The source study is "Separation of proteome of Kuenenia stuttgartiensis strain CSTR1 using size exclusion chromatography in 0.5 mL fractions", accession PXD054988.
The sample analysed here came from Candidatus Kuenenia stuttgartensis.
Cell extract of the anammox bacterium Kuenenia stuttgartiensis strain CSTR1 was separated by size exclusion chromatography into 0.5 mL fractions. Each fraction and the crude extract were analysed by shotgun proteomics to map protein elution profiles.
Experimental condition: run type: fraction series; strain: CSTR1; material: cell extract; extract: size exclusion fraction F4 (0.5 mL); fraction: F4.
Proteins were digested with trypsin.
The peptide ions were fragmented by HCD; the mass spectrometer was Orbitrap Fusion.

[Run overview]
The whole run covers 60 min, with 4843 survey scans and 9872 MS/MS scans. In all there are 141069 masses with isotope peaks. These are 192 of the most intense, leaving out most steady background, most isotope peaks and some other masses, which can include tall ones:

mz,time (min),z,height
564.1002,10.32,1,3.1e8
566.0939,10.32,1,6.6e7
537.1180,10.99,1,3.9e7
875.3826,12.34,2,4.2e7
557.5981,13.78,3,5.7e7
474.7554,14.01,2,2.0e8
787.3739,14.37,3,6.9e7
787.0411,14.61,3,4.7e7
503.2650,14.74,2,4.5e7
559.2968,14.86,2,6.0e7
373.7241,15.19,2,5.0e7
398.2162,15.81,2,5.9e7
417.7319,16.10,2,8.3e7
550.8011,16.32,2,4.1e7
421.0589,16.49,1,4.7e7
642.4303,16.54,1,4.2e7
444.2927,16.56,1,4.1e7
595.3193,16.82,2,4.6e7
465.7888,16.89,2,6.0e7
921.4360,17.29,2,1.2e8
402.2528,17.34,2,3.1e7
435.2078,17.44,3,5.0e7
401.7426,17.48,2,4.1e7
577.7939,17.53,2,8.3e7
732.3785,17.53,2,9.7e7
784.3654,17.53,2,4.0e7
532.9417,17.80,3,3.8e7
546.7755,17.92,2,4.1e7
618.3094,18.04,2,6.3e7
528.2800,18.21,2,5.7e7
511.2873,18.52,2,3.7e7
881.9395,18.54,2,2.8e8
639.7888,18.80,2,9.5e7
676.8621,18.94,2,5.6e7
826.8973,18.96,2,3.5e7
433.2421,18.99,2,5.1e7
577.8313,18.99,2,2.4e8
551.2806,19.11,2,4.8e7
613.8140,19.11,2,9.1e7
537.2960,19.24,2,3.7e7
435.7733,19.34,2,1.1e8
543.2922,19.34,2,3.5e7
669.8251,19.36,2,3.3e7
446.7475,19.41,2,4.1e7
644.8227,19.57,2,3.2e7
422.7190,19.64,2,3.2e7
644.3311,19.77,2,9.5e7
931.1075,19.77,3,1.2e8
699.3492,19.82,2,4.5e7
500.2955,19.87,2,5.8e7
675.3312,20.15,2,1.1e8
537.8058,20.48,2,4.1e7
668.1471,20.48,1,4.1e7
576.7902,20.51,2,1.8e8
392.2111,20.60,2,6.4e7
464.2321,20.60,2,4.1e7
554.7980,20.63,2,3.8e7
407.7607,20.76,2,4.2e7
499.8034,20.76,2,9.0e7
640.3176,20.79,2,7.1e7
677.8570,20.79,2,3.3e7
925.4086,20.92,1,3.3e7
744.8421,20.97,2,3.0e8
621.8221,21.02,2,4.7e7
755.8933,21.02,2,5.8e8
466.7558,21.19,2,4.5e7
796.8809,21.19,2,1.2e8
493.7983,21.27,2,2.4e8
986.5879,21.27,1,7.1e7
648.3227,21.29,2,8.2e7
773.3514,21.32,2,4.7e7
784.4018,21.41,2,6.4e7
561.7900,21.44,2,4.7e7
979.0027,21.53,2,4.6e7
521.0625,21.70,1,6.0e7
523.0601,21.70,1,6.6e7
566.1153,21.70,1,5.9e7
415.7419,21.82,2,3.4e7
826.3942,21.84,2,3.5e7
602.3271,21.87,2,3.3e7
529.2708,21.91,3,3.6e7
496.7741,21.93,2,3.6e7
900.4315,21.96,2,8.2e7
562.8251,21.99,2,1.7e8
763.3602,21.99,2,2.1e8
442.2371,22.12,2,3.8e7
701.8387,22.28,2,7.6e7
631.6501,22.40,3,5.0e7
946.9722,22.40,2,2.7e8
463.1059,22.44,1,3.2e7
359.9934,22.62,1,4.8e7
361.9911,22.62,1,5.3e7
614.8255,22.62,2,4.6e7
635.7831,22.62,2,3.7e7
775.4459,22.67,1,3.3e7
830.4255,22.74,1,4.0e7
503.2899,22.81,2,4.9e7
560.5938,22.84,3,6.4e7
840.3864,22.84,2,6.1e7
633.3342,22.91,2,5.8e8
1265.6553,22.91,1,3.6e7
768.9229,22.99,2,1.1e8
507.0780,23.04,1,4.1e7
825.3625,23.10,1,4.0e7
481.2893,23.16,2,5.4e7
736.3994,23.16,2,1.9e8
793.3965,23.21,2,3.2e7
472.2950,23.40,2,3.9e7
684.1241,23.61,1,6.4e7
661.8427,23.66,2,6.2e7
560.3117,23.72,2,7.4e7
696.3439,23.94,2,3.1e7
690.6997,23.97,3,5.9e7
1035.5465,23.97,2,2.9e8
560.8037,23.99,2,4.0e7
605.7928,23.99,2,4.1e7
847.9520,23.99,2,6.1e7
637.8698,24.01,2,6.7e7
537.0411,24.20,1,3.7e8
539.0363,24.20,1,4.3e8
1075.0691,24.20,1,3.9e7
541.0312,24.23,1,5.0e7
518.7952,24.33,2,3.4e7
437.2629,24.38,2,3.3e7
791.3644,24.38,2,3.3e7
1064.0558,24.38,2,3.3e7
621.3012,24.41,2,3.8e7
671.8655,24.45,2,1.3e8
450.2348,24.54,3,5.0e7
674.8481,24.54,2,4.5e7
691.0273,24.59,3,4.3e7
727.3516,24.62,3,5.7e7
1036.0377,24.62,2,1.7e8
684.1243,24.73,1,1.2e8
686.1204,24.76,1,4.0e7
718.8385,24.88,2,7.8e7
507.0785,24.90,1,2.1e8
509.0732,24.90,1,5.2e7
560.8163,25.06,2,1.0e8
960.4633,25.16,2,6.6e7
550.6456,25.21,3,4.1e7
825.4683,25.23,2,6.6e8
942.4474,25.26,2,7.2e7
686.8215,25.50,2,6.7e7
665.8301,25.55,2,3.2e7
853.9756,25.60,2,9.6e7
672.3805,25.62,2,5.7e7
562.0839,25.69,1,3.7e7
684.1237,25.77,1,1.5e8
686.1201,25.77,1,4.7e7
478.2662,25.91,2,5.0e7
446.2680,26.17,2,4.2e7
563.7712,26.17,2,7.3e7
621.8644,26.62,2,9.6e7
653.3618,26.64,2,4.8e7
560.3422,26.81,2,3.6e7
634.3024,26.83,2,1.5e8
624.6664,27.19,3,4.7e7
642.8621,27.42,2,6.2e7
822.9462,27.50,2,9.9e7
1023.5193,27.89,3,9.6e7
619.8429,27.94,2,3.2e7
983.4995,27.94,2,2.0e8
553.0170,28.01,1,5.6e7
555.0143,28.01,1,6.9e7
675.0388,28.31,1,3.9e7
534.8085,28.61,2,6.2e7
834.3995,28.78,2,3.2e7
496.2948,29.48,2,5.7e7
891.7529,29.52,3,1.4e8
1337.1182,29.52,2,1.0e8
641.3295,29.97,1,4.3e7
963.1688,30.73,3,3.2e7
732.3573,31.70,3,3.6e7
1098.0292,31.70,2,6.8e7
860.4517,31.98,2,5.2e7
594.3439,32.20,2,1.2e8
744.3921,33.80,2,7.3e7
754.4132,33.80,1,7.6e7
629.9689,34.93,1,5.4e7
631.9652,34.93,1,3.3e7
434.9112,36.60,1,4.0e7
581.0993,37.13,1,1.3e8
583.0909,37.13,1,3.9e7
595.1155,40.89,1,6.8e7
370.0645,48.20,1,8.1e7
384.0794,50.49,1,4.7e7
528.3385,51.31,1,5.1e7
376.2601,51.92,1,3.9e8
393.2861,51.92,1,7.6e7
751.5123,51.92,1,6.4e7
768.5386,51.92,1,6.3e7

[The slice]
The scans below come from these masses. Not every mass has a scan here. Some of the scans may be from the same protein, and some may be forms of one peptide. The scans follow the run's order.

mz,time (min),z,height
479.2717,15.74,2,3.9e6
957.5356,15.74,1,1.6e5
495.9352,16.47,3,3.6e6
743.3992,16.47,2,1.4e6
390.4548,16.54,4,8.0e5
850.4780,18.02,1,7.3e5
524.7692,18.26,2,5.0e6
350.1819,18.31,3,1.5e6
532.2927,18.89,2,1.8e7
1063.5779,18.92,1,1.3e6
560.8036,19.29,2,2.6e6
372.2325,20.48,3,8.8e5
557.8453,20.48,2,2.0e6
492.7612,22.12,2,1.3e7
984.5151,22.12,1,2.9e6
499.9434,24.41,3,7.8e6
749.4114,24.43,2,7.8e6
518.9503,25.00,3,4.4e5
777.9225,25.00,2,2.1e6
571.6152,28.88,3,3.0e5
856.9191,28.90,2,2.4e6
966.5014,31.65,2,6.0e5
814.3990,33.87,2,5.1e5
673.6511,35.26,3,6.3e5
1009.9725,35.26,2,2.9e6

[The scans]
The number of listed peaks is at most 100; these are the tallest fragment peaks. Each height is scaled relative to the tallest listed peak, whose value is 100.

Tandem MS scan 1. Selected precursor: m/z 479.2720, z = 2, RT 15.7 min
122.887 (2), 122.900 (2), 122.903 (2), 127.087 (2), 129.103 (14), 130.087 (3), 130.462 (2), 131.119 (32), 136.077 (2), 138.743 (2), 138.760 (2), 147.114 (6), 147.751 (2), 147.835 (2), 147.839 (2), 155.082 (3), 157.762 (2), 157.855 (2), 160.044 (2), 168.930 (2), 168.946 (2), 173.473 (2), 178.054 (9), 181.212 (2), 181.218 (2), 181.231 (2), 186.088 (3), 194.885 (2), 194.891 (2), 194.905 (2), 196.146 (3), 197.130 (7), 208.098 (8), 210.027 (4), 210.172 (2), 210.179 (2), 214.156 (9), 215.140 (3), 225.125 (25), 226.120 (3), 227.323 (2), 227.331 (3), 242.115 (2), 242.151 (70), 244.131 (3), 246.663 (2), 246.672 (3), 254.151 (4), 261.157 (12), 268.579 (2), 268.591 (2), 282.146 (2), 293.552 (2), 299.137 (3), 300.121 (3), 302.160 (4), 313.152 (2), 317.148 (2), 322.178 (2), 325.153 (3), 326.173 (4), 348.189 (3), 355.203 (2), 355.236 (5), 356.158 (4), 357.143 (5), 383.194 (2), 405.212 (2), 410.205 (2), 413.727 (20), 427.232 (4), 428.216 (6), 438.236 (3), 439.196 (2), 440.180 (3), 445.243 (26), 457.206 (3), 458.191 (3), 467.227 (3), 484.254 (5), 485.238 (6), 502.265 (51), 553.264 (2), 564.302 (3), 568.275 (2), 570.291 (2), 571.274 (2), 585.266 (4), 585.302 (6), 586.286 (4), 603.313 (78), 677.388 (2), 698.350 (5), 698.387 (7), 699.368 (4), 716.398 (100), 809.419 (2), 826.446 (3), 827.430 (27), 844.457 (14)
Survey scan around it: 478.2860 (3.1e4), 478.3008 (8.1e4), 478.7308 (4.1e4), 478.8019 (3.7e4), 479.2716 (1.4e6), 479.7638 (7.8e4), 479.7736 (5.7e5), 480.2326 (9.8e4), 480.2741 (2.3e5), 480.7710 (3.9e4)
Hits: {"IQITGPSNK": 0.99}
Matched peaks: 127.087: internal GP-CO; 129.103: y1-H2O+; 130.087: y1-NH3+; 147.114: y1+; 155.082: internal GP; 197.130: internal IT-H2O; 214.156: a2+; 215.140: internal IT; 225.125: b2-NH3+; 242.115: internal GPS; 242.151: b2+; 244.131: y2-NH3+; 261.157: y2+; 299.137: internal PSN; 302.160: y6++; 348.189: y3+; 355.236: b3+; 356.158: internal GPSN; 413.727: y8-H2O++; 427.232: y4-H2O+; 428.216: y4-NH3+; 445.243: y4+; 484.254: y5-H2O+; 485.238: y5-NH3+; 502.265: y5+; 585.302: y6-H2O+; 586.286: y6-NH3+; 603.313: y6+; 698.387: y7-H2O+; 699.368: y7-NH3+; 716.398: y7+; 826.446: y8-H2O+; 827.430: y8-NH3+; 844.457: y8+

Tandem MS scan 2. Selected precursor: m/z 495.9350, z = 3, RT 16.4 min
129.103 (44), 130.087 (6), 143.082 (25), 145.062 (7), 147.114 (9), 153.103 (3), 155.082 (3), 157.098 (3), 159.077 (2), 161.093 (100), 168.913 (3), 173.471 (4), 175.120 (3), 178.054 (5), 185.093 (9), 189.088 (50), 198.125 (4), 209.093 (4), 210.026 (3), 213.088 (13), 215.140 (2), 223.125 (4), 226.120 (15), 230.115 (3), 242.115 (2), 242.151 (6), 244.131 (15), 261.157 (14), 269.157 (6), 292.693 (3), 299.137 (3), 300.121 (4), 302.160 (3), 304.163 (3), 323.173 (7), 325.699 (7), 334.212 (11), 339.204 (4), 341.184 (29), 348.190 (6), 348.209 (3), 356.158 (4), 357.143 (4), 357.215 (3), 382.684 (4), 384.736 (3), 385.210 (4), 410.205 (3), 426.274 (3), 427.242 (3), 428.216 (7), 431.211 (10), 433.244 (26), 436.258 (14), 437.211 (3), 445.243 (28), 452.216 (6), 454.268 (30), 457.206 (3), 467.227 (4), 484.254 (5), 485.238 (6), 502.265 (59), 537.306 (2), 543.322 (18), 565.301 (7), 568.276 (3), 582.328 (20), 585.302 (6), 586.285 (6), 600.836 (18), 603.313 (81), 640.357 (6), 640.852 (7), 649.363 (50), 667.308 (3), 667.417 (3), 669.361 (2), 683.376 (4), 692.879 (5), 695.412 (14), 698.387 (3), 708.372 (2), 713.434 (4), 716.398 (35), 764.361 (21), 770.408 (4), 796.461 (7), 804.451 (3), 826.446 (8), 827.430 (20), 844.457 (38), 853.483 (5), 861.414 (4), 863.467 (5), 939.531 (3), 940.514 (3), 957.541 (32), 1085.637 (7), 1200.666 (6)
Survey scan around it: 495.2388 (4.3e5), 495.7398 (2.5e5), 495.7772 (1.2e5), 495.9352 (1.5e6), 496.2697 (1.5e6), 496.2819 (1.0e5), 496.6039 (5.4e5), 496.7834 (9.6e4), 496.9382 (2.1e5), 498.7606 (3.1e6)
Relative to scan 1, the neutral mass is about 528.25 Da heavier. The peaks in common include that scan's y2+, y3+, y4+, y5+, y6+, y6++, y7+ and y8+. Shifted by that mass: that scan's b2+ to 770.408 (b7+ here).
Hits: {"TSPDKIQITGPSNK": 0.99}
Matched peaks: 129.103: y1-H2O+; 130.087: y1-NH3+; 147.114: y1+; 155.082: internal GP; 157.098: internal SP-CO; 159.077: internal TG; 161.093: a2+; 185.093: internal SP; 189.088: b2+; 213.088: internal PD; 215.140: internal IT; 223.125: y4++; 242.115: internal GPS; 242.151: internal IQ; 244.131: y2-NH3+; 261.157: y2+; 299.137: internal PSN; 300.121: internal SPD; 302.160: y6++; 341.184: internal PDK; 348.190: y3+; 356.158: internal GPSN; 357.215: internal DKI; 428.216: y4-NH3+; 433.244: b8-H2O++; 445.243: y4+; 454.268: internal PDKI; 484.254: y5-H2O+; 485.238: y5-NH3+; 502.265: y5+; 543.322: y10++; 582.328: internal PDKIQ; 585.302: y6-H2O+; 586.285: y6-NH3+; 600.836: y11++; 603.313: y6+; 640.357: y12-H2O++; 640.852: y12-NH3++; 649.363: y12++; 692.879: y13++; 695.412: internal PDKIQI; 698.387: y7-H2O+; 716.398: y7+; 770.408: b7+; 826.446: y8-H2O+; 827.430: y8-NH3+; 844.457: y8+; 939.531: y9-H2O+; 940.514: y9-NH3+; 957.541: y9+; 1085.637: y10+; 1200.666: y11+

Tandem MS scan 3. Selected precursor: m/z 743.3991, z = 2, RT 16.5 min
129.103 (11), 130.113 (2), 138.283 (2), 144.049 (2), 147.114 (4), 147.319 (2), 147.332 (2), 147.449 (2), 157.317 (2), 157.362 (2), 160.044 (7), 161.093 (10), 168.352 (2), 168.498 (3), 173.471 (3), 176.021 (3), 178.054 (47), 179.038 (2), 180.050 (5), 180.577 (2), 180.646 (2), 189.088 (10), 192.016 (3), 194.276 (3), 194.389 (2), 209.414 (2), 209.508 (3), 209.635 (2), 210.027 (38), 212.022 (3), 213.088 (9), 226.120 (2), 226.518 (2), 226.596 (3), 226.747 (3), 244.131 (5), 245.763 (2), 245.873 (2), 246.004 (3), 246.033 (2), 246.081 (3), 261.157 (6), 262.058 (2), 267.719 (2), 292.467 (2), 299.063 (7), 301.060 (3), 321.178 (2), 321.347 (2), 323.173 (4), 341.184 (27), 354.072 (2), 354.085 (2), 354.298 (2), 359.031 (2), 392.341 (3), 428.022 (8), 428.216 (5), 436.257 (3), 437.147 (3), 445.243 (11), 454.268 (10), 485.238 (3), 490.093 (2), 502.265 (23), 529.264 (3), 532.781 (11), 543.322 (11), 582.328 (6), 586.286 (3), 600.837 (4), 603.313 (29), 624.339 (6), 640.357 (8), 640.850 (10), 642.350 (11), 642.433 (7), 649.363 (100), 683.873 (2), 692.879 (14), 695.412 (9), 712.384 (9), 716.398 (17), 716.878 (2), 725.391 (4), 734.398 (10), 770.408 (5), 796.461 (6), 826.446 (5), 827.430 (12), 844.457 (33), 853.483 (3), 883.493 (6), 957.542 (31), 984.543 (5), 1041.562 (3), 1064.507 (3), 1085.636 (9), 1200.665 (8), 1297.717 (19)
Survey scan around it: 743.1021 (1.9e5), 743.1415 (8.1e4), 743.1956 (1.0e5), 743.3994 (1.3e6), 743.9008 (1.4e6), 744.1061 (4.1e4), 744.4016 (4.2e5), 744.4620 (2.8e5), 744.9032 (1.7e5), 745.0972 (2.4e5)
The same neutral mass as scan 2, in a different charge state and at about the same time. Shared peaks include scan 2's y8+, y9+, y10+, y10++, y11+, y11++, y12++ and y13++.
Hits: {"TSPDKIQITGPSNK": 0.99}
Matched peaks: 129.103: y1-H2O+; 147.114: y1+; 161.093: a2+; 189.088: b2+; 213.088: internal PD; 244.131: y2-NH3+; 261.157: y2+; 341.184: internal PDK; 428.216: y4-NH3+; 445.243: y4+; 454.268: internal PDKI; 485.238: y5-NH3+; 502.265: y5+; 529.264: b5+; 543.322: y10++; 582.328: internal PDKIQ; 586.286: y6-NH3+; 600.837: y11++; 603.313: y6+; 624.339: b6-H2O+; 640.357: y12-H2O++; 640.850: y12-NH3++; 642.350: b6+; 649.363: y12++; 683.873: y13-H2O++; 692.879: y13++; 695.412: internal PDKIQI; 716.398: y7+; 734.398: p-H2O++; 770.408: b7+; 826.446: y8-H2O+; 827.430: y8-NH3+; 844.457: y8+; 883.493: b8+; 957.542: y9+; 984.543: b9+; 1041.562: b10+; 1085.636: y10+; 1200.665: y11+; 1297.717: y12+

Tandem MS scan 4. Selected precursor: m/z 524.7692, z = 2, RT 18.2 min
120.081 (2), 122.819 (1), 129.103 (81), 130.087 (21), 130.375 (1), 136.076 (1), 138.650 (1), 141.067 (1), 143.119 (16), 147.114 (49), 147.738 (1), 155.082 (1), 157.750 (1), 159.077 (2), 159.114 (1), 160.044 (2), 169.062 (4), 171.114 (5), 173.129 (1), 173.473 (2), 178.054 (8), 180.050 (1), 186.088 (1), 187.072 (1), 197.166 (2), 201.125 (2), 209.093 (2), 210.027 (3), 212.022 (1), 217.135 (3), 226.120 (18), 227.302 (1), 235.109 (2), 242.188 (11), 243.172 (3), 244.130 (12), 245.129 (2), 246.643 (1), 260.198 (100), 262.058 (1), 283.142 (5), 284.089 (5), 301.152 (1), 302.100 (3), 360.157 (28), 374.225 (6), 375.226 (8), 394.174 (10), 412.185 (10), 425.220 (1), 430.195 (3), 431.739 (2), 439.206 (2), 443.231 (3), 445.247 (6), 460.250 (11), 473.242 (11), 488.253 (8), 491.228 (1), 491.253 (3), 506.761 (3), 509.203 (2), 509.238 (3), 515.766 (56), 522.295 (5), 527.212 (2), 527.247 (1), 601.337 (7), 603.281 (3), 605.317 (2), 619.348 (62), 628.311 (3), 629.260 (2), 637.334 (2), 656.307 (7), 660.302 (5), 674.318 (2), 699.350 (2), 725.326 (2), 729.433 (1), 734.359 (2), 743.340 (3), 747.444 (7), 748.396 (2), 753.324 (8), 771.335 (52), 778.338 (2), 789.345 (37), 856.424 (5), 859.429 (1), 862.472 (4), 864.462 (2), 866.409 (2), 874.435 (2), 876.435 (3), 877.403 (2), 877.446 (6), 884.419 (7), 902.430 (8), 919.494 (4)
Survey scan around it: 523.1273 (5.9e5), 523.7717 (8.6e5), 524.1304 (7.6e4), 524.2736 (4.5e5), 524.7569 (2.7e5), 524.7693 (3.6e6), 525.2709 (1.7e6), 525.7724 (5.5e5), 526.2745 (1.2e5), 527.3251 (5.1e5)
Hits: {"EGDKPFDLK": 0.99}
Matched peaks: 120.081: imm F; 129.103: y1-H2O+; 130.087: y1-NH3+; 147.114: y1+; 159.077: a2+; 169.062: b2-H2O+; 187.072: b2+; 217.135: internal PF-CO; 242.188: y2-H2O+; 243.172: y2-NH3+; 244.130: internal DK; 245.129: internal PF; 260.198: y2+; 284.089: b3-H2O+; 301.152: internal GDK; 302.100: b3+; 360.157: internal PFD; 374.225: y6++; 375.226: y3+; 412.185: b4-H2O+; 430.195: b4+; 431.739: y7++; 460.250: y8++; 473.242: internal PFDL; 488.253: internal DKPF; 509.238: b5-H2O+; 515.766: p-H2O++; 522.295: y4+; 527.247: b5+; 601.337: y5-H2O+; 619.348: y5+; 656.307: b6-H2O+; 674.318: b6+; 729.433: y6-H2O+; 747.444: y6+; 771.335: b7-H2O+; 789.345: b7+; 862.472: y7+; 874.435: a8+; 884.419: b8-H2O+; 902.430: b8+; 919.494: y8+

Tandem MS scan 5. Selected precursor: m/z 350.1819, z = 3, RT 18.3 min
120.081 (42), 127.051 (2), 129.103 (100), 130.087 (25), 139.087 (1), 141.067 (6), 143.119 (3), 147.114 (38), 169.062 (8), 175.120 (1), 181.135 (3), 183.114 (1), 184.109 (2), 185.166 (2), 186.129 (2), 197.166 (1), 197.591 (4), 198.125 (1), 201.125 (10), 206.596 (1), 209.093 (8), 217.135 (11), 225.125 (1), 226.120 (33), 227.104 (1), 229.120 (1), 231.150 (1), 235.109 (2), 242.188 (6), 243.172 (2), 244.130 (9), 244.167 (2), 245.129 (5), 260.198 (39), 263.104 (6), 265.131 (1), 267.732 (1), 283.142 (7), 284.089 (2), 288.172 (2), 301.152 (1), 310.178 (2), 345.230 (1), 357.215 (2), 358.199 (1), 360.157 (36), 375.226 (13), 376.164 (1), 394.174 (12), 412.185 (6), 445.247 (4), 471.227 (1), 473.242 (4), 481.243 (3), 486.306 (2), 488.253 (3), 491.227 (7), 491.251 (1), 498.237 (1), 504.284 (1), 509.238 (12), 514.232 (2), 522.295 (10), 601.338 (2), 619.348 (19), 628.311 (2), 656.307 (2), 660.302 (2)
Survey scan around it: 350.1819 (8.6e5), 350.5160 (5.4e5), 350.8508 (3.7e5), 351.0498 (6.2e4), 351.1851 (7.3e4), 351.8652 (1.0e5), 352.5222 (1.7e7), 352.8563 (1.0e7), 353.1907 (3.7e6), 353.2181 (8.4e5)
The same neutral mass as scan 4, at another charge and at about the same time. Shared peaks include scan 4's y1+, y2+, y3+, y4+ and y5+.
Hits: {"EGDKPFDLK": 0.99}
Matched peaks: 120.081: imm F; 129.103: y1-H2O+; 130.087: y1-NH3+; 147.114: y1+; 169.062: b2-H2O+; 201.125: internal DL-CO; 206.596: b4-H2O++; 217.135: internal PF-CO; 229.120: internal DL; 235.109: internal FD-CO; 242.188: y2-H2O+; 243.172: y2-NH3+; 244.130: internal DK; 245.129: internal PF; 260.198: y2+; 263.104: internal FD; 284.089: b3-H2O+; 301.152: internal GDK; 310.178: y5++; 357.215: y3-H2O+; 358.199: y3-NH3+; 360.157: internal PFD; 375.226: y3+; 412.185: b4-H2O+; 473.242: internal PFDL; 488.253: internal DKPF; 504.284: y4-H2O+; 509.238: b5-H2O+; 522.295: y4+; 601.338: y5-H2O+; 619.348: y5+; 656.307: b6-H2O+

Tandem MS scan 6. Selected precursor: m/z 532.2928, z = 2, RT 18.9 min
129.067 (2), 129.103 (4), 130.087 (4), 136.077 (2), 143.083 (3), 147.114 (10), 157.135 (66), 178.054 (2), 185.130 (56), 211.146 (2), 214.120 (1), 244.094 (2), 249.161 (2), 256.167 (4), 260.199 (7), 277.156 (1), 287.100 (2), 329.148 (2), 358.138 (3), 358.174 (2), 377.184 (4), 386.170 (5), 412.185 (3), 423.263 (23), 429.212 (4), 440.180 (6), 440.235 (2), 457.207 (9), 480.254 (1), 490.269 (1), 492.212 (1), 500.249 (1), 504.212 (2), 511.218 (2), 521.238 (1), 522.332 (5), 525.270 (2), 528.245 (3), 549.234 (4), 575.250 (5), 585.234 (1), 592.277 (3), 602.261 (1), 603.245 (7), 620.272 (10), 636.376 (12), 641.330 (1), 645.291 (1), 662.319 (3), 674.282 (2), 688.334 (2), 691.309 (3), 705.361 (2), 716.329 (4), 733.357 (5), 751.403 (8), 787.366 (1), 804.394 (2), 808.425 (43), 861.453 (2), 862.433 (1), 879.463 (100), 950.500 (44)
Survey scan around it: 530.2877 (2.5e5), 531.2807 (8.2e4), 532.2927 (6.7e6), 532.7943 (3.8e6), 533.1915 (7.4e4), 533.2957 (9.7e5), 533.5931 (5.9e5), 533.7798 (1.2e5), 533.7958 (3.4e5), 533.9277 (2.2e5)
Hits: {"LAAGDNVYIK": 0.99}
Matched peaks: 129.067: internal AG; 129.103: y1-H2O+; 130.087: y1-NH3+; 136.077: imm Y; 143.083: internal AA; 147.114: y1+; 157.135: a2+; 185.130: b2+; 214.120: internal NV; 244.094: internal AGD; 249.161: internal YI-CO; 256.167: b3+; 260.199: y2+; 277.156: internal YI; 287.100: internal GDN; 329.148: internal DNV; 358.138: internal AGDN; 377.184: internal NVY; 386.170: internal GDNV; 423.263: y3+; 440.235: y8++; 490.269: internal NVYI; 492.212: internal DNVY; 522.332: y4+; 636.376: y5+; 641.330: b7+; 751.403: y6+; 787.366: b8-NH3+; 804.394: b8+; 808.425: y7+; 861.453: y8-H2O+; 862.433: y8-NH3+; 879.463: y8+; 950.500: y9+

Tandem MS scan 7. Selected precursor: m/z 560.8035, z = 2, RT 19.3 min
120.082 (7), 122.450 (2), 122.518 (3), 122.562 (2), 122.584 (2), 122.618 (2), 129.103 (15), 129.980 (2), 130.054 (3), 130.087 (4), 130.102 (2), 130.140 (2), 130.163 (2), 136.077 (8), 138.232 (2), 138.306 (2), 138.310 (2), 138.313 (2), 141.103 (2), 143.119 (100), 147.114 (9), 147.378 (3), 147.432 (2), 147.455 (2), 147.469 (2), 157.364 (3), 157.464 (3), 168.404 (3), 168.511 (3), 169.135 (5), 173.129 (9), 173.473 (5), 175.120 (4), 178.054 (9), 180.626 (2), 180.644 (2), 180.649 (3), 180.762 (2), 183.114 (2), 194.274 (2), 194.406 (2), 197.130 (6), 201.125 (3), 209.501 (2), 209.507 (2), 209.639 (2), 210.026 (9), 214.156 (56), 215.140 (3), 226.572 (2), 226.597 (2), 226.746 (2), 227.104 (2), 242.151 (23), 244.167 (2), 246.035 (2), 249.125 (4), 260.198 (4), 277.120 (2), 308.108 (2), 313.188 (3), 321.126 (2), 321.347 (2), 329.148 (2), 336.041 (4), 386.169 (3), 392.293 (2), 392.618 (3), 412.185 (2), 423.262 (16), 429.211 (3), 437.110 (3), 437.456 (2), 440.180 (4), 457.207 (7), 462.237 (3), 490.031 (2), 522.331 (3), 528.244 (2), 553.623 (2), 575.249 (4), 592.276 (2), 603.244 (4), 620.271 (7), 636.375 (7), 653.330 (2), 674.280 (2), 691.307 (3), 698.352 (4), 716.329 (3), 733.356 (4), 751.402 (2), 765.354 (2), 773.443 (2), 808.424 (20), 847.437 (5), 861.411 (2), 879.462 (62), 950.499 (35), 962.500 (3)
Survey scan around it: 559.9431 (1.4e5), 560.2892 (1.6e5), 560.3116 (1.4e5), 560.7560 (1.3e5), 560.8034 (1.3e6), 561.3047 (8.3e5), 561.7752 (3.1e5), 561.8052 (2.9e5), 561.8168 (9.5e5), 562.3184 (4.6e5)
Compared with scan 6, this peptide measures about 57.02 Da heavier. Shared peaks include scan 6's y2+, y3+, y4+, y5+, y6+, y7+, y8+ and y9+. Shifted by that mass: that scan's b2+ to 242.151, b3+ to 313.188, b7+ to 698.352, b8+ to 861.411.
Hits: {"[Carbamidomethyl]-LAAGDNVYIK": 0.85, "another sequence or form": 0.15}
Matched peaks: 129.103: y1-H2O+; 130.087: y1-NH3+; 136.077: imm Y; 143.119: a1+; 147.114: y1+; 214.156: a2+; 242.151: b2+; 260.198: y2+; 313.188: b3+; 329.148: internal DNV; 386.169: internal GDNV; 423.262: y3+; 522.331: y4+; 636.375: y5+; 698.352: b7+; 751.402: y6+; 808.424: y7+; 861.411: b8+; 879.462: y8+; 950.499: y9+

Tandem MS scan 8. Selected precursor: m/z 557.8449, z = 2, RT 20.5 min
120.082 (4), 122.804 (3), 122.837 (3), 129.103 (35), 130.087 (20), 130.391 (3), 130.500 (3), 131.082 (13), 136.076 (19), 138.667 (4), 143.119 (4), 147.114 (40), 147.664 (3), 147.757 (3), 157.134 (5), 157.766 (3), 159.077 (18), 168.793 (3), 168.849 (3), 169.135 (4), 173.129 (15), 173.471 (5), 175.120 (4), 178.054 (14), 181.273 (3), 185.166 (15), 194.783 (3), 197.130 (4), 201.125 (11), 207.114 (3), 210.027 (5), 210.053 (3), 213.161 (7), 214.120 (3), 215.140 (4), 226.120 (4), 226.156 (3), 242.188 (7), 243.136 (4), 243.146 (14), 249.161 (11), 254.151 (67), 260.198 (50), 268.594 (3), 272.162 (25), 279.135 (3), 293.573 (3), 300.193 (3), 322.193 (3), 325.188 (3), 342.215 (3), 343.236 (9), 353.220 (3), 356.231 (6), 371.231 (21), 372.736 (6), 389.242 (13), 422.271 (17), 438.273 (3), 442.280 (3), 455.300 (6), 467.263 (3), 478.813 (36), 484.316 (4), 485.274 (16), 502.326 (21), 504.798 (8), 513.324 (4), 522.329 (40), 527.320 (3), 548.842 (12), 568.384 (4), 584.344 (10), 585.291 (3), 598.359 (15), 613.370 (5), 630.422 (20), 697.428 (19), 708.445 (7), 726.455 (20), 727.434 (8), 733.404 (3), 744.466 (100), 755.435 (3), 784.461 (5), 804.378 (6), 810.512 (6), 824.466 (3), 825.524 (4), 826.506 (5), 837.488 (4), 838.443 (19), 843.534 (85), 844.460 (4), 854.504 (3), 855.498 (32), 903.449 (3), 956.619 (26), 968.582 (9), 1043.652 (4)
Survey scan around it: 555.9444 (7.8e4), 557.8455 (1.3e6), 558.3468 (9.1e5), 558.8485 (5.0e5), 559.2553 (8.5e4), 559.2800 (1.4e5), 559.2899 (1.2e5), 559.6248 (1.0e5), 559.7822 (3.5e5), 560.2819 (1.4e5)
Hits: {"ASLVNKIELK": 0.99}
Matched peaks: 129.103: y1-H2O+; 130.087: y1-NH3+; 131.082: a2+; 147.114: y1+; 159.077: b2+; 173.129: internal SL-CO; 185.166: internal LV-CO; 201.125: internal SL; 213.161: internal LV; 214.120: internal VN; 215.140: internal IE-CO; 242.188: y2-H2O+; 243.136: internal IE; 243.146: internal NK; 254.151: b3-H2O+; 260.198: y2+; 272.162: b3+; 300.193: internal SLV; 342.215: internal VNK; 343.236: a4+; 353.220: b4-H2O+; 356.231: internal NKI; 371.231: b4+; 372.736: y6++; 389.242: y3+; 422.271: y7++; 455.300: internal LVNK; 467.263: b5-H2O+; 478.813: y8++; 484.316: y4-H2O+; 485.274: b5+; 502.326: y4+; 513.324: y9-H2O++; 522.329: y9++; 548.842: p-H2O++; 613.370: b6+; 630.422: y5+; 708.445: b7-H2O+; 726.455: b7+; 727.434: y6-NH3+; 744.466: y6+; 825.524: y7-H2O+; 826.506: y7-NH3+; 837.488: b8-H2O+; 843.534: y7+; 855.498: b8+; 956.619: y8+; 968.582: b9+; 1043.652: y9+

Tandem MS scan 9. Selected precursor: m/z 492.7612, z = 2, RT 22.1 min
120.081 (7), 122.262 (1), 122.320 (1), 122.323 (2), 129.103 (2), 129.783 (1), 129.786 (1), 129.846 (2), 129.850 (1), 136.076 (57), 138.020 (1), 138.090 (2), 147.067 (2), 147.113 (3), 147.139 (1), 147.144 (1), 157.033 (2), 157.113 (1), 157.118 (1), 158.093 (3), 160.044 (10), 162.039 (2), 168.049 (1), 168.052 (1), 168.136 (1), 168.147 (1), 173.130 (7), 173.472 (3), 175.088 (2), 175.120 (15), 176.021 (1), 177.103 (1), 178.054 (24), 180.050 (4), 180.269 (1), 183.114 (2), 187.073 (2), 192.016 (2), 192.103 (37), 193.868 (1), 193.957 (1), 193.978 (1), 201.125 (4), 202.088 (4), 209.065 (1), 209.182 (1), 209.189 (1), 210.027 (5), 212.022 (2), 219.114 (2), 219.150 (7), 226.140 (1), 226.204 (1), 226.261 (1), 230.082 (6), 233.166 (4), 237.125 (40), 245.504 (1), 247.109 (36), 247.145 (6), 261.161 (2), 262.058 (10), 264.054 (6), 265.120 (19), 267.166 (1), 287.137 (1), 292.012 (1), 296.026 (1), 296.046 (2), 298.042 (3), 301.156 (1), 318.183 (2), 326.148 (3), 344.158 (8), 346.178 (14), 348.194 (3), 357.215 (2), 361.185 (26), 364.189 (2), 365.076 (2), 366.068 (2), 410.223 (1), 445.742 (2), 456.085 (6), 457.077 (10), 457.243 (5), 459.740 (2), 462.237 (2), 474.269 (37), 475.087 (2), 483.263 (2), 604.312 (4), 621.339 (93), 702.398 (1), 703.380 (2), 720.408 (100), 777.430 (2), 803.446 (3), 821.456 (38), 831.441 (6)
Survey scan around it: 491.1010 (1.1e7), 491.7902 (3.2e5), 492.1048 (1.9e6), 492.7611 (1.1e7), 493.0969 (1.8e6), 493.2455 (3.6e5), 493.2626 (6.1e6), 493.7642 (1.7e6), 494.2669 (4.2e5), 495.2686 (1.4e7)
Hits: {"YTVFIGER": 0.99}
Matched peaks: 120.081: imm F; 136.076: imm Y; 158.093: y1-NH3+; 173.130: internal TV-CO; 175.120: y1+; 183.114: internal TV-H2O; 187.073: internal GE; 201.125: internal TV; 219.150: internal VF-CO; 233.166: internal FI-CO; 237.125: a2+; 247.109: b2-H2O+; 247.145: internal VF; 261.161: internal FI; 265.120: b2+; 287.137: y2-NH3+; 318.183: internal FIG; 344.158: y3-NH3+; 346.178: b3-H2O+; 348.194: internal TVF; 361.185: y3+; 364.189: b3+; 457.243: y4-NH3+; 474.269: y4+; 604.312: y5-NH3+; 621.339: y5+; 702.398: y6-H2O+; 703.380: y6-NH3+; 720.408: y6+; 803.446: y7-H2O+; 821.456: y7+

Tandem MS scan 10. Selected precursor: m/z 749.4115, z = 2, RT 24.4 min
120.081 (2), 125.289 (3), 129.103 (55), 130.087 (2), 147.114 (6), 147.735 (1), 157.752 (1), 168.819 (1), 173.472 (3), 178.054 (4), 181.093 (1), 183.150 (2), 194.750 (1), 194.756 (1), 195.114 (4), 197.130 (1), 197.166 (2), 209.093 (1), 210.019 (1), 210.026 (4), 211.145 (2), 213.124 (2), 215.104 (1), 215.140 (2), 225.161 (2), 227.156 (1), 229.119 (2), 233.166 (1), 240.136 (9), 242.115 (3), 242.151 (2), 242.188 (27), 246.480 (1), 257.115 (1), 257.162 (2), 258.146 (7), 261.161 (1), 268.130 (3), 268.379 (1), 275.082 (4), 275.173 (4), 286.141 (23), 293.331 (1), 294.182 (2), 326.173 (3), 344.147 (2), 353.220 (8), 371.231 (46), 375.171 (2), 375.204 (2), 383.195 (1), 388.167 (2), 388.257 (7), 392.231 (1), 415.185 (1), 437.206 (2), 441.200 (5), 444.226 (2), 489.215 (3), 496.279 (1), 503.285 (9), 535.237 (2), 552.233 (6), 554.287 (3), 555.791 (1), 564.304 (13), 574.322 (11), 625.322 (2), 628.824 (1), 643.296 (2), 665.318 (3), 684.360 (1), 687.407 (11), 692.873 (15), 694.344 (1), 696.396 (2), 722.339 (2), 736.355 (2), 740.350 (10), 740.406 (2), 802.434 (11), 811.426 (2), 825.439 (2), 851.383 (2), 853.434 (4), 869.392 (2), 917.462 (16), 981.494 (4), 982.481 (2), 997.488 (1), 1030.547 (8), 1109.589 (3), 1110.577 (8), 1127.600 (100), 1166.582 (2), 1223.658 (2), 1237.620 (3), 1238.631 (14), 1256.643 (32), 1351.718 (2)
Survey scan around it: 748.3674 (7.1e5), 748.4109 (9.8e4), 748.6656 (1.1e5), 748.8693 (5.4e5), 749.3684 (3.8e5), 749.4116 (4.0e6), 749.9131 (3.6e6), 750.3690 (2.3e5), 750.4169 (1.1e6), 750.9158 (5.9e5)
Hits: {"IKEPLDDLADLQK": 0.99}
Matched peaks: 129.103: y1-H2O+; 130.087: y1-NH3+; 147.114: y1+; 183.150: internal PL-CO; 211.145: internal PL; 225.161: b2-NH3+; 229.119: internal LD; 242.151: internal LQ; 242.188: b2+; 257.162: y2-H2O+; 258.146: y2-NH3+; 275.173: y2+; 326.173: internal PLD; 344.147: internal LDD; 353.220: b3-H2O+; 371.231: b3+; 388.257: y3+; 415.185: internal DDLA; 441.200: internal PLDD; 503.285: y4+; 554.287: internal PLDDL; 555.791: b10++; 564.304: y10++; 574.322: y5+; 625.322: internal PLDDLA; 628.824: y11++; 684.360: y12-NH3++; 687.407: y6+; 692.873: y12++; 696.396: b6+; 740.406: p-H2O++; 802.434: y7+; 811.426: b7+; 917.462: y8+; 1030.547: y9+; 1109.589: y10-H2O+; 1110.577: b10+; 1127.600: y10+; 1223.658: b11+; 1238.631: y11-H2O+; 1256.643: y11+; 1351.718: b12+

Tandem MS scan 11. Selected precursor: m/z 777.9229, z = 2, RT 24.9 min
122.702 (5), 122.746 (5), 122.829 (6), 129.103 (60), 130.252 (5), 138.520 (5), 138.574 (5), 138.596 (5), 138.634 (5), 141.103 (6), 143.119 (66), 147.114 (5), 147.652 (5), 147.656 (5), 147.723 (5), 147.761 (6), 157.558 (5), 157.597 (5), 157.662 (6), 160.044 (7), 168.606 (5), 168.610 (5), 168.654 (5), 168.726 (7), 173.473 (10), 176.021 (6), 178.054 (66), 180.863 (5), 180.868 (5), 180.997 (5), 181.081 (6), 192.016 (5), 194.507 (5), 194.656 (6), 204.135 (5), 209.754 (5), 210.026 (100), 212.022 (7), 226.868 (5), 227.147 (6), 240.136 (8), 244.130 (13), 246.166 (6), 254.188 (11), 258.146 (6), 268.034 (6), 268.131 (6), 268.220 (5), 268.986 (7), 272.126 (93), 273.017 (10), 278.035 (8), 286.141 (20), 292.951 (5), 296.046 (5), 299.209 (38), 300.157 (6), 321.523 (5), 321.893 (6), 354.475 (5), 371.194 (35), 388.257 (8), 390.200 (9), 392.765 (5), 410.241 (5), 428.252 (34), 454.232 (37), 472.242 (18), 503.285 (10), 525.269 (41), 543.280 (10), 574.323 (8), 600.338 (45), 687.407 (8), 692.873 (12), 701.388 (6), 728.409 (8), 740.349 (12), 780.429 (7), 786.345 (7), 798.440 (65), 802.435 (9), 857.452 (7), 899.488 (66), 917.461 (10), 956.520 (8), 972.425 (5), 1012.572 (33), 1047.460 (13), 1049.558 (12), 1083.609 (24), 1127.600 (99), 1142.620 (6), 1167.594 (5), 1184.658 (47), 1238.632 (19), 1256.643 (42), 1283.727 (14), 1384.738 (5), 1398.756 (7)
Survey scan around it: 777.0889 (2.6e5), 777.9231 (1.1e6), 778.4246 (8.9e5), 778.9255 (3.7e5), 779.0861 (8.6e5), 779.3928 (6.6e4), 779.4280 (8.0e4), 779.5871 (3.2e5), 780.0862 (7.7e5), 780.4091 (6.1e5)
Against scan 10, this peptide measures about 57.02 Da heavier. Recurring here: that scan's y4+, y5+, y6+, y7+, y8+, y10+, y11+ and y12++. Moved by the same mass: scan 10's b2+ to 299.209, b3+ to 428.252, b10+ to 1167.594.
Hits: {"[Carbamidomethyl]-IKEPLDDLADLQK": 0.85, "another sequence or form": 0.15}
Matched peaks: 129.103: y1-H2O+; 143.119: a1+; 147.114: y1+; 258.146: y2-NH3+; 299.209: b2+; 300.157: internal DLA; 388.257: y3+; 410.241: b3-H2O+; 428.252: b3+; 503.285: y4+; 574.323: y5+; 687.407: y6+; 692.873: y12++; 802.435: y7+; 917.461: y8+; 1127.600: y10+; 1167.594: b10+; 1238.632: y11-H2O+; 1256.643: y11+; 1384.738: y12+

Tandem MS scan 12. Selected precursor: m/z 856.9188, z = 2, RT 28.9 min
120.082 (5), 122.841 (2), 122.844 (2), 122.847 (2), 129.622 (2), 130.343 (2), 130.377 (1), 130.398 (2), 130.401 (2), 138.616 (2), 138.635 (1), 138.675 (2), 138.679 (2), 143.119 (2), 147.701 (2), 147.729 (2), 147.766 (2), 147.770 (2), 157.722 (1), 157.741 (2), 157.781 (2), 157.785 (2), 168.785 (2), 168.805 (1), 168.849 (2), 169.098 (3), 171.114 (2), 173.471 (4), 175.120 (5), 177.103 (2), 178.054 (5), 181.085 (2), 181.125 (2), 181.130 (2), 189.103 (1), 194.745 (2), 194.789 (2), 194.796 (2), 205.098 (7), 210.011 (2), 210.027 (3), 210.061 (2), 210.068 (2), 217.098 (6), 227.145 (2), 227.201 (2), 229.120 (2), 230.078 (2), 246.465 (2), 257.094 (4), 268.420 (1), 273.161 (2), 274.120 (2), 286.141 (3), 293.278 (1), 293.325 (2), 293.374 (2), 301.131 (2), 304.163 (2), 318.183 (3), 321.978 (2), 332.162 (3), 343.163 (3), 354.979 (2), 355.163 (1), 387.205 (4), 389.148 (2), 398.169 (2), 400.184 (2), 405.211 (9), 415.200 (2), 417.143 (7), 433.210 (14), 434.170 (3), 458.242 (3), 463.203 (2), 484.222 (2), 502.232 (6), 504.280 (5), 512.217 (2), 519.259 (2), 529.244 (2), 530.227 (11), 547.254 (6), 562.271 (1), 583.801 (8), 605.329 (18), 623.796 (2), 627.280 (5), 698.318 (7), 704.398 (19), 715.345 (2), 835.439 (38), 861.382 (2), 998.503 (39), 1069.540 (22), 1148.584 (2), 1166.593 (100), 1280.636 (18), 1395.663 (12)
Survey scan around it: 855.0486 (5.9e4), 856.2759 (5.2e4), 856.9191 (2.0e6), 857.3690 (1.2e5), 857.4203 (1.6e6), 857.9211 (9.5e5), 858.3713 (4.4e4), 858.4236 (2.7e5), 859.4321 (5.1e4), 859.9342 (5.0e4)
Hits: {"FGLDNPAYMVTVTER": 0.99}
Matched peaks: 120.082: imm F; 143.119: internal GL-CO; 169.098: internal PA; 171.114: internal GL; 175.120: y1+; 177.103: a2+; 205.098: b2+; 229.120: internal LD; 230.078: internal DN; 286.141: internal GLD; 304.163: y2+; 318.183: b3+; 332.162: internal PAY; 343.163: internal LDN; 387.205: y3-H2O+; 398.169: internal DNPA; 400.184: internal GLDN; 405.211: y3+; 415.200: b4-H2O+; 433.210: b4+; 463.203: internal PAYM; 504.280: y4+; 519.259: a5+; 529.244: b5-H2O+; 530.227: b5-NH3+; 547.254: b5+; 562.271: internal PAYMV; 583.801: y10++; 605.329: y5+; 627.280: b6-NH3+; 698.318: b7-NH3+; 704.398: y6+; 715.345: b7+; 835.439: y7+; 861.382: b8-NH3+; 998.503: y8+; 1069.540: y9+; 1148.584: y10-H2O+; 1166.593: y10+; 1280.636: y11+; 1395.663: y12+

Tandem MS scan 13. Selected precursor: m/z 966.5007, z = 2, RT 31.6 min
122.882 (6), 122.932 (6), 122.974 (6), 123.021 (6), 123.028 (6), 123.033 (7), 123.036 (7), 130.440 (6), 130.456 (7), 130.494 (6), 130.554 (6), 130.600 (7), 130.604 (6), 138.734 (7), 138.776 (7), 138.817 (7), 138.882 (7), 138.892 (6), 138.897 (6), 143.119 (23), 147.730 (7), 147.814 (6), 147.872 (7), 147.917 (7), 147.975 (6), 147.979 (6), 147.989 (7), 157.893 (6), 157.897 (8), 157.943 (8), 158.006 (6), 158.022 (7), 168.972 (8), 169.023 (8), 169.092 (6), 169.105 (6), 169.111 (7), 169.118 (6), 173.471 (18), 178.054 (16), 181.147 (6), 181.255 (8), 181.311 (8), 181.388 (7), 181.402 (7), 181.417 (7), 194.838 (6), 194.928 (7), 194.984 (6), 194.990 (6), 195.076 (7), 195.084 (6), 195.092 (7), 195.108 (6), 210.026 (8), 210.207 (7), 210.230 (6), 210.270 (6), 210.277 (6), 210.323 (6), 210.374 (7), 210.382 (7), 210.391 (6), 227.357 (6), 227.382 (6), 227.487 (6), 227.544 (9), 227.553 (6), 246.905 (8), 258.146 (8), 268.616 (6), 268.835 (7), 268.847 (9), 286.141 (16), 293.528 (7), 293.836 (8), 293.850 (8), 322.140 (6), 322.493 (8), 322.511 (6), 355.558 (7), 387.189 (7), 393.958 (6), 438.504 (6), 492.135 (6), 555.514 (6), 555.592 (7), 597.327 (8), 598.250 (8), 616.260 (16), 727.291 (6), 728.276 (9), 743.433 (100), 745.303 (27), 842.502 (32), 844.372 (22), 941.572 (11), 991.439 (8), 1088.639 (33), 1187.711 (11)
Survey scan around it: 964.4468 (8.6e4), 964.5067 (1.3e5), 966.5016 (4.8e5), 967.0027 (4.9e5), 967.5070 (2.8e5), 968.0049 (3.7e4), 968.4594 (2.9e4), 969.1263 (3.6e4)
Hits: {"[Carbamidomethyl]-LDTNDEVFVVPGSLLEK": 0.70, "another sequence or form": 0.30}
Matched peaks: 143.119: a1+; 258.146: a2+; 286.141: b2+; 387.189: b3+; 597.327: internal PGSLLE; 598.250: b5-H2O+; 616.260: b5+; 727.291: b6-H2O+; 728.276: b6-NH3+; 743.433: y7+; 745.303: b6+; 842.502: y8+; 844.372: b7+; 941.572: y9+; 991.439: b8+; 1088.639: y10+; 1187.711: y11+

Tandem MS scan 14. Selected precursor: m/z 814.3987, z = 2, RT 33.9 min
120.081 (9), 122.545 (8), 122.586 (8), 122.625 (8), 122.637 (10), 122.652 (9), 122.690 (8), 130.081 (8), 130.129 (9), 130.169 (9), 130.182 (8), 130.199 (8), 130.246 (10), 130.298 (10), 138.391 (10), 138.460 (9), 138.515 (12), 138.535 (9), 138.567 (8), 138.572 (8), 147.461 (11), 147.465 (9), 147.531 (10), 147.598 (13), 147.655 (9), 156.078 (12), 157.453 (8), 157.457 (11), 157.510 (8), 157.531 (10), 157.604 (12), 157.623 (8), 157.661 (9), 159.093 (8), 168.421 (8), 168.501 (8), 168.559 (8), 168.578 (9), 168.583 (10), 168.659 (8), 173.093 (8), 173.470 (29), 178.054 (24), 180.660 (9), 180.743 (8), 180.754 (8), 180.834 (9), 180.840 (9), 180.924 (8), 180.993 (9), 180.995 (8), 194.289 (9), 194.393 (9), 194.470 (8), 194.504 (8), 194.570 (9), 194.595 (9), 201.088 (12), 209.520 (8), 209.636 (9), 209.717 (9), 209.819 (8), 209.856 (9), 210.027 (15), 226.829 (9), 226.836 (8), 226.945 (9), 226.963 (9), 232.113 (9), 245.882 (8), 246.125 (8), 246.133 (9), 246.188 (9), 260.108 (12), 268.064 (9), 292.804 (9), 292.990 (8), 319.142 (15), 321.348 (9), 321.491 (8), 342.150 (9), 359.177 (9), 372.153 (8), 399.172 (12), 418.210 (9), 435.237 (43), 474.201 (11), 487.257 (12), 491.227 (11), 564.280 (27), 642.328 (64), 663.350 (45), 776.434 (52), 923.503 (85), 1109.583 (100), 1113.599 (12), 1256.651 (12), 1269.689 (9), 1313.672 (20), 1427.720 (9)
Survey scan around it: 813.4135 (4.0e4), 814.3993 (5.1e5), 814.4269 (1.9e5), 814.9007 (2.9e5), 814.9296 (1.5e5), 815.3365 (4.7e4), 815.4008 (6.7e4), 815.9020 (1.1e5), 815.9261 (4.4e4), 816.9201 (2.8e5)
Hits: {"AENGFWFIVEPYR": 0.99}
Matched peaks: 120.081: imm F; 159.093: imm W; 173.093: a2+; 201.088: b2+; 319.142: internal NGF; 372.153: b4+; 418.210: y3-NH3+; 435.237: y3+; 564.280: y4+; 663.350: y5+; 776.434: y6+; 923.503: y7+; 1109.583: y8+; 1256.651: y9+; 1313.672: y10+; 1427.720: y11+

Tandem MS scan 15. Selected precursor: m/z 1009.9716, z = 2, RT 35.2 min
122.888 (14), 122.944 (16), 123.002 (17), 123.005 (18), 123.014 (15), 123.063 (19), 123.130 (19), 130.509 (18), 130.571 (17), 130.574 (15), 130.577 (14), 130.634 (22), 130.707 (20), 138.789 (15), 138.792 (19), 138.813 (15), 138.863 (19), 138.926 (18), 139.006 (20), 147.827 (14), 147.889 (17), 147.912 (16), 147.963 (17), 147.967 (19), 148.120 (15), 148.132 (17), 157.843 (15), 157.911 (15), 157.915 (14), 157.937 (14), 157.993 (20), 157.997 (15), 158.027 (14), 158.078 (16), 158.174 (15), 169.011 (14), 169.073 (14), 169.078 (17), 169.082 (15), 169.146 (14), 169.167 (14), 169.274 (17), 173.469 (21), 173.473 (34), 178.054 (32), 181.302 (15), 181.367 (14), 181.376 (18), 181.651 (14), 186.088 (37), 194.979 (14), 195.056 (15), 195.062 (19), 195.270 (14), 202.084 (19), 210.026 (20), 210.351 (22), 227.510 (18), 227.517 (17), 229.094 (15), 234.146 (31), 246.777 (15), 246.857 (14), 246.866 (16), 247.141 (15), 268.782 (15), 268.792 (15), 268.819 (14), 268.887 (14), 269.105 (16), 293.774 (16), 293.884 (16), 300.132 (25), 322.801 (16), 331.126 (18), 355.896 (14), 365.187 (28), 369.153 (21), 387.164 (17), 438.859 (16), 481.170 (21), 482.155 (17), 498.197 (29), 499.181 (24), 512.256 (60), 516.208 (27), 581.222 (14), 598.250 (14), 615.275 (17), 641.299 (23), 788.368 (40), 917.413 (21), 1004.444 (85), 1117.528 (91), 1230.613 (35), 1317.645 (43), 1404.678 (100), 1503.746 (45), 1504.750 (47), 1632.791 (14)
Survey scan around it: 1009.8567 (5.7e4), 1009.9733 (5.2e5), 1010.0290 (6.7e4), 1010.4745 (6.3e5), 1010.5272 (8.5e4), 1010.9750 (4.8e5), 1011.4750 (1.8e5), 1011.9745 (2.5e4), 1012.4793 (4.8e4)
Hits: {"ANNSEVSSILSEFEFMSK": 0.99}
Matched peaks: 186.088: b2+; 234.146: y2+; 300.132: b3+; 331.126: internal NSE; 365.187: y3+; 369.153: b4-H2O+; 387.164: b4+; 498.197: b5-H2O+; 499.181: b5-NH3+; 512.256: y4+; 516.208: b5+; 598.250: b6-NH3+; 615.275: b6+; 641.299: y5+; 788.368: y6+; 917.413: y7+; 1004.444: y8+; 1117.528: y9+; 1230.613: y10+; 1317.645: y11+; 1404.678: y12+; 1503.746: y13+; 1504.750: y13+ isotope; 1632.791: y14+

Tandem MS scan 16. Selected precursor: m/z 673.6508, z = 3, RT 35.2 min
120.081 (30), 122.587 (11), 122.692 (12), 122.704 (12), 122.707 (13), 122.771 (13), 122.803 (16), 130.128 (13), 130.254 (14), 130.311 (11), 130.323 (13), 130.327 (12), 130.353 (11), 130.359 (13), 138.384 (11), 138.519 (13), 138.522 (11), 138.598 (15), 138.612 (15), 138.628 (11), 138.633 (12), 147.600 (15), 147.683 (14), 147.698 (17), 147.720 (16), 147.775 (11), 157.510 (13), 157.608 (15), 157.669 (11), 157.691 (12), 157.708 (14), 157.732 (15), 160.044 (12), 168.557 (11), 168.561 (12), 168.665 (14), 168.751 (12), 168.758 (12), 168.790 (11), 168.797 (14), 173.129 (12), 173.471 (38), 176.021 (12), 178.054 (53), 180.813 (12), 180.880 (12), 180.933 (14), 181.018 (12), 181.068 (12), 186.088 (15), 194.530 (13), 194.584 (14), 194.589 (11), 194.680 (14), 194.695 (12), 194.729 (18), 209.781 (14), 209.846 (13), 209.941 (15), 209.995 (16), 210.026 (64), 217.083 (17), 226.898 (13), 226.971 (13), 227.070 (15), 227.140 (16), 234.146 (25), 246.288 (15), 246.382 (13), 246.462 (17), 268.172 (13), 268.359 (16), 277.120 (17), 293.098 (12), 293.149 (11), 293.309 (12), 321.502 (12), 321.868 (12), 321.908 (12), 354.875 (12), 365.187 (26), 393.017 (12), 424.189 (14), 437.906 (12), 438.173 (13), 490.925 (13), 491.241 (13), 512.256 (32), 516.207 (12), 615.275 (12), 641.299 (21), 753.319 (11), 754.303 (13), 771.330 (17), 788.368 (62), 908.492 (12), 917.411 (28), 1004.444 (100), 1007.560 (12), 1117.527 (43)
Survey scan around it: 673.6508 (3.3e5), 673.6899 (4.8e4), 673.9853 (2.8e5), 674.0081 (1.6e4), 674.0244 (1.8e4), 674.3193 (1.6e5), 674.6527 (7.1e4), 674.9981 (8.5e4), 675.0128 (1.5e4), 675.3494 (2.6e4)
Same neutral mass as scan 15, in a different charge state and at about the same time. The peaks in common include scan 15's y2+, y3+, y4+, y5+, y6+, y7+, y8+ and y9+.
Hits: {"ANNSEVSSILSEFEFMSK": 0.99}
Matched peaks: 120.081: imm F; 186.088: b2+; 234.146: y2+; 365.187: y3+; 424.189: internal FEF; 512.256: y4+; 516.207: b5+; 615.275: b6+; 641.299: y5+; 771.330: b8-H2O+; 788.368: y6+; 917.411: y7+; 1004.444: y8+; 1117.527: y9+

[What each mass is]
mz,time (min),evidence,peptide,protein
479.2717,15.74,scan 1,IQITGPSNK,DUF4340 domain-containing protein (Q1Q2S8)
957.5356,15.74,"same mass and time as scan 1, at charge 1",IQITGPSNK,DUF4340 domain-containing protein (Q1Q2S8)
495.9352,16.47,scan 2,TSPDKIQITGPSNK,DUF4340 domain-containing protein (Q1Q2S8)
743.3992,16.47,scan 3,TSPDKIQITGPSNK,DUF4340 domain-containing protein (Q1Q2S8)
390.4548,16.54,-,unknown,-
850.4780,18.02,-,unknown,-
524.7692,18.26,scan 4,EGDKPFDLK,DUF4340 domain-containing protein (Q1Q2S8)
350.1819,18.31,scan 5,EGDKPFDLK,DUF4340 domain-containing protein (Q1Q2S8)
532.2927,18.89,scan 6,LAAGDNVYIK,DUF4340 domain-containing protein (Q1Q2S8)
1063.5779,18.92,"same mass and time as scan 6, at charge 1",LAAGDNVYIK,DUF4340 domain-containing protein (Q1Q2S8)
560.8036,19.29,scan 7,[Carbamidomethyl]-LAAGDNVYIK,DUF4340 domain-containing protein (Q1Q2S8)
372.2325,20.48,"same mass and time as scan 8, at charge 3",ASLVNKIELK,DUF4340 domain-containing protein (Q1Q2S8)
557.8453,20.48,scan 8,ASLVNKIELK,DUF4340 domain-containing protein (Q1Q2S8)
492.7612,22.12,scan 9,YTVFIGER,DUF4340 domain-containing protein (Q1Q2S8)
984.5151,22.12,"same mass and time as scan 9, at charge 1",YTVFIGER,DUF4340 domain-containing protein (Q1Q2S8)
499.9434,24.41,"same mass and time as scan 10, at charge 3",IKEPLDDLADLQK,DUF4340 domain-containing protein (Q1Q2S8)
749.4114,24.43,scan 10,IKEPLDDLADLQK,DUF4340 domain-containing protein (Q1Q2S8)
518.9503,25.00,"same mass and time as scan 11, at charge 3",[Carbamidomethyl]-IKEPLDDLADLQK,DUF4340 domain-containing protein (Q1Q2S8)
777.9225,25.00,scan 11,[Carbamidomethyl]-IKEPLDDLADLQK,DUF4340 domain-containing protein (Q1Q2S8)
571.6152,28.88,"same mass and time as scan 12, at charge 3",FGLDNPAYMVTVTER,DUF4340 domain-containing protein (Q1Q2S8)
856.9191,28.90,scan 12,FGLDNPAYMVTVTER,DUF4340 domain-containing protein (Q1Q2S8)
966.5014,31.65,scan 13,[Carbamidomethyl]-LDTNDEVFVVPGSLLEK (uncertain),"DUF4340 domain-containing protein (Q1Q2S8), if the peptide is right"
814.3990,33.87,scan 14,AENGFWFIVEPYR,DUF4340 domain-containing protein (Q1Q2S8)
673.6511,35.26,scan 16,ANNSEVSSILSEFEFMSK,DUF4340 domain-containing protein (Q1Q2S8)
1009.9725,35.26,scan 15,ANNSEVSSILSEFEFMSK,DUF4340 domain-containing protein (Q1Q2S8)

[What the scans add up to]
- Scans 1, 2, 3, 4, 5, 6, 7, 8, 9, 10, 11, 12, 14, 15 and 16: 10 peptides of DUF4340 domain-containing protein (KsCSTR_20450, Q1Q2S8, Kuenenia stuttgartiensis). These scans cover residues 46-55, 66-78, 81-98, 105-113, 132-163, 224-236 and 265-279 of its 809 residues. Scan 13 may belong here too.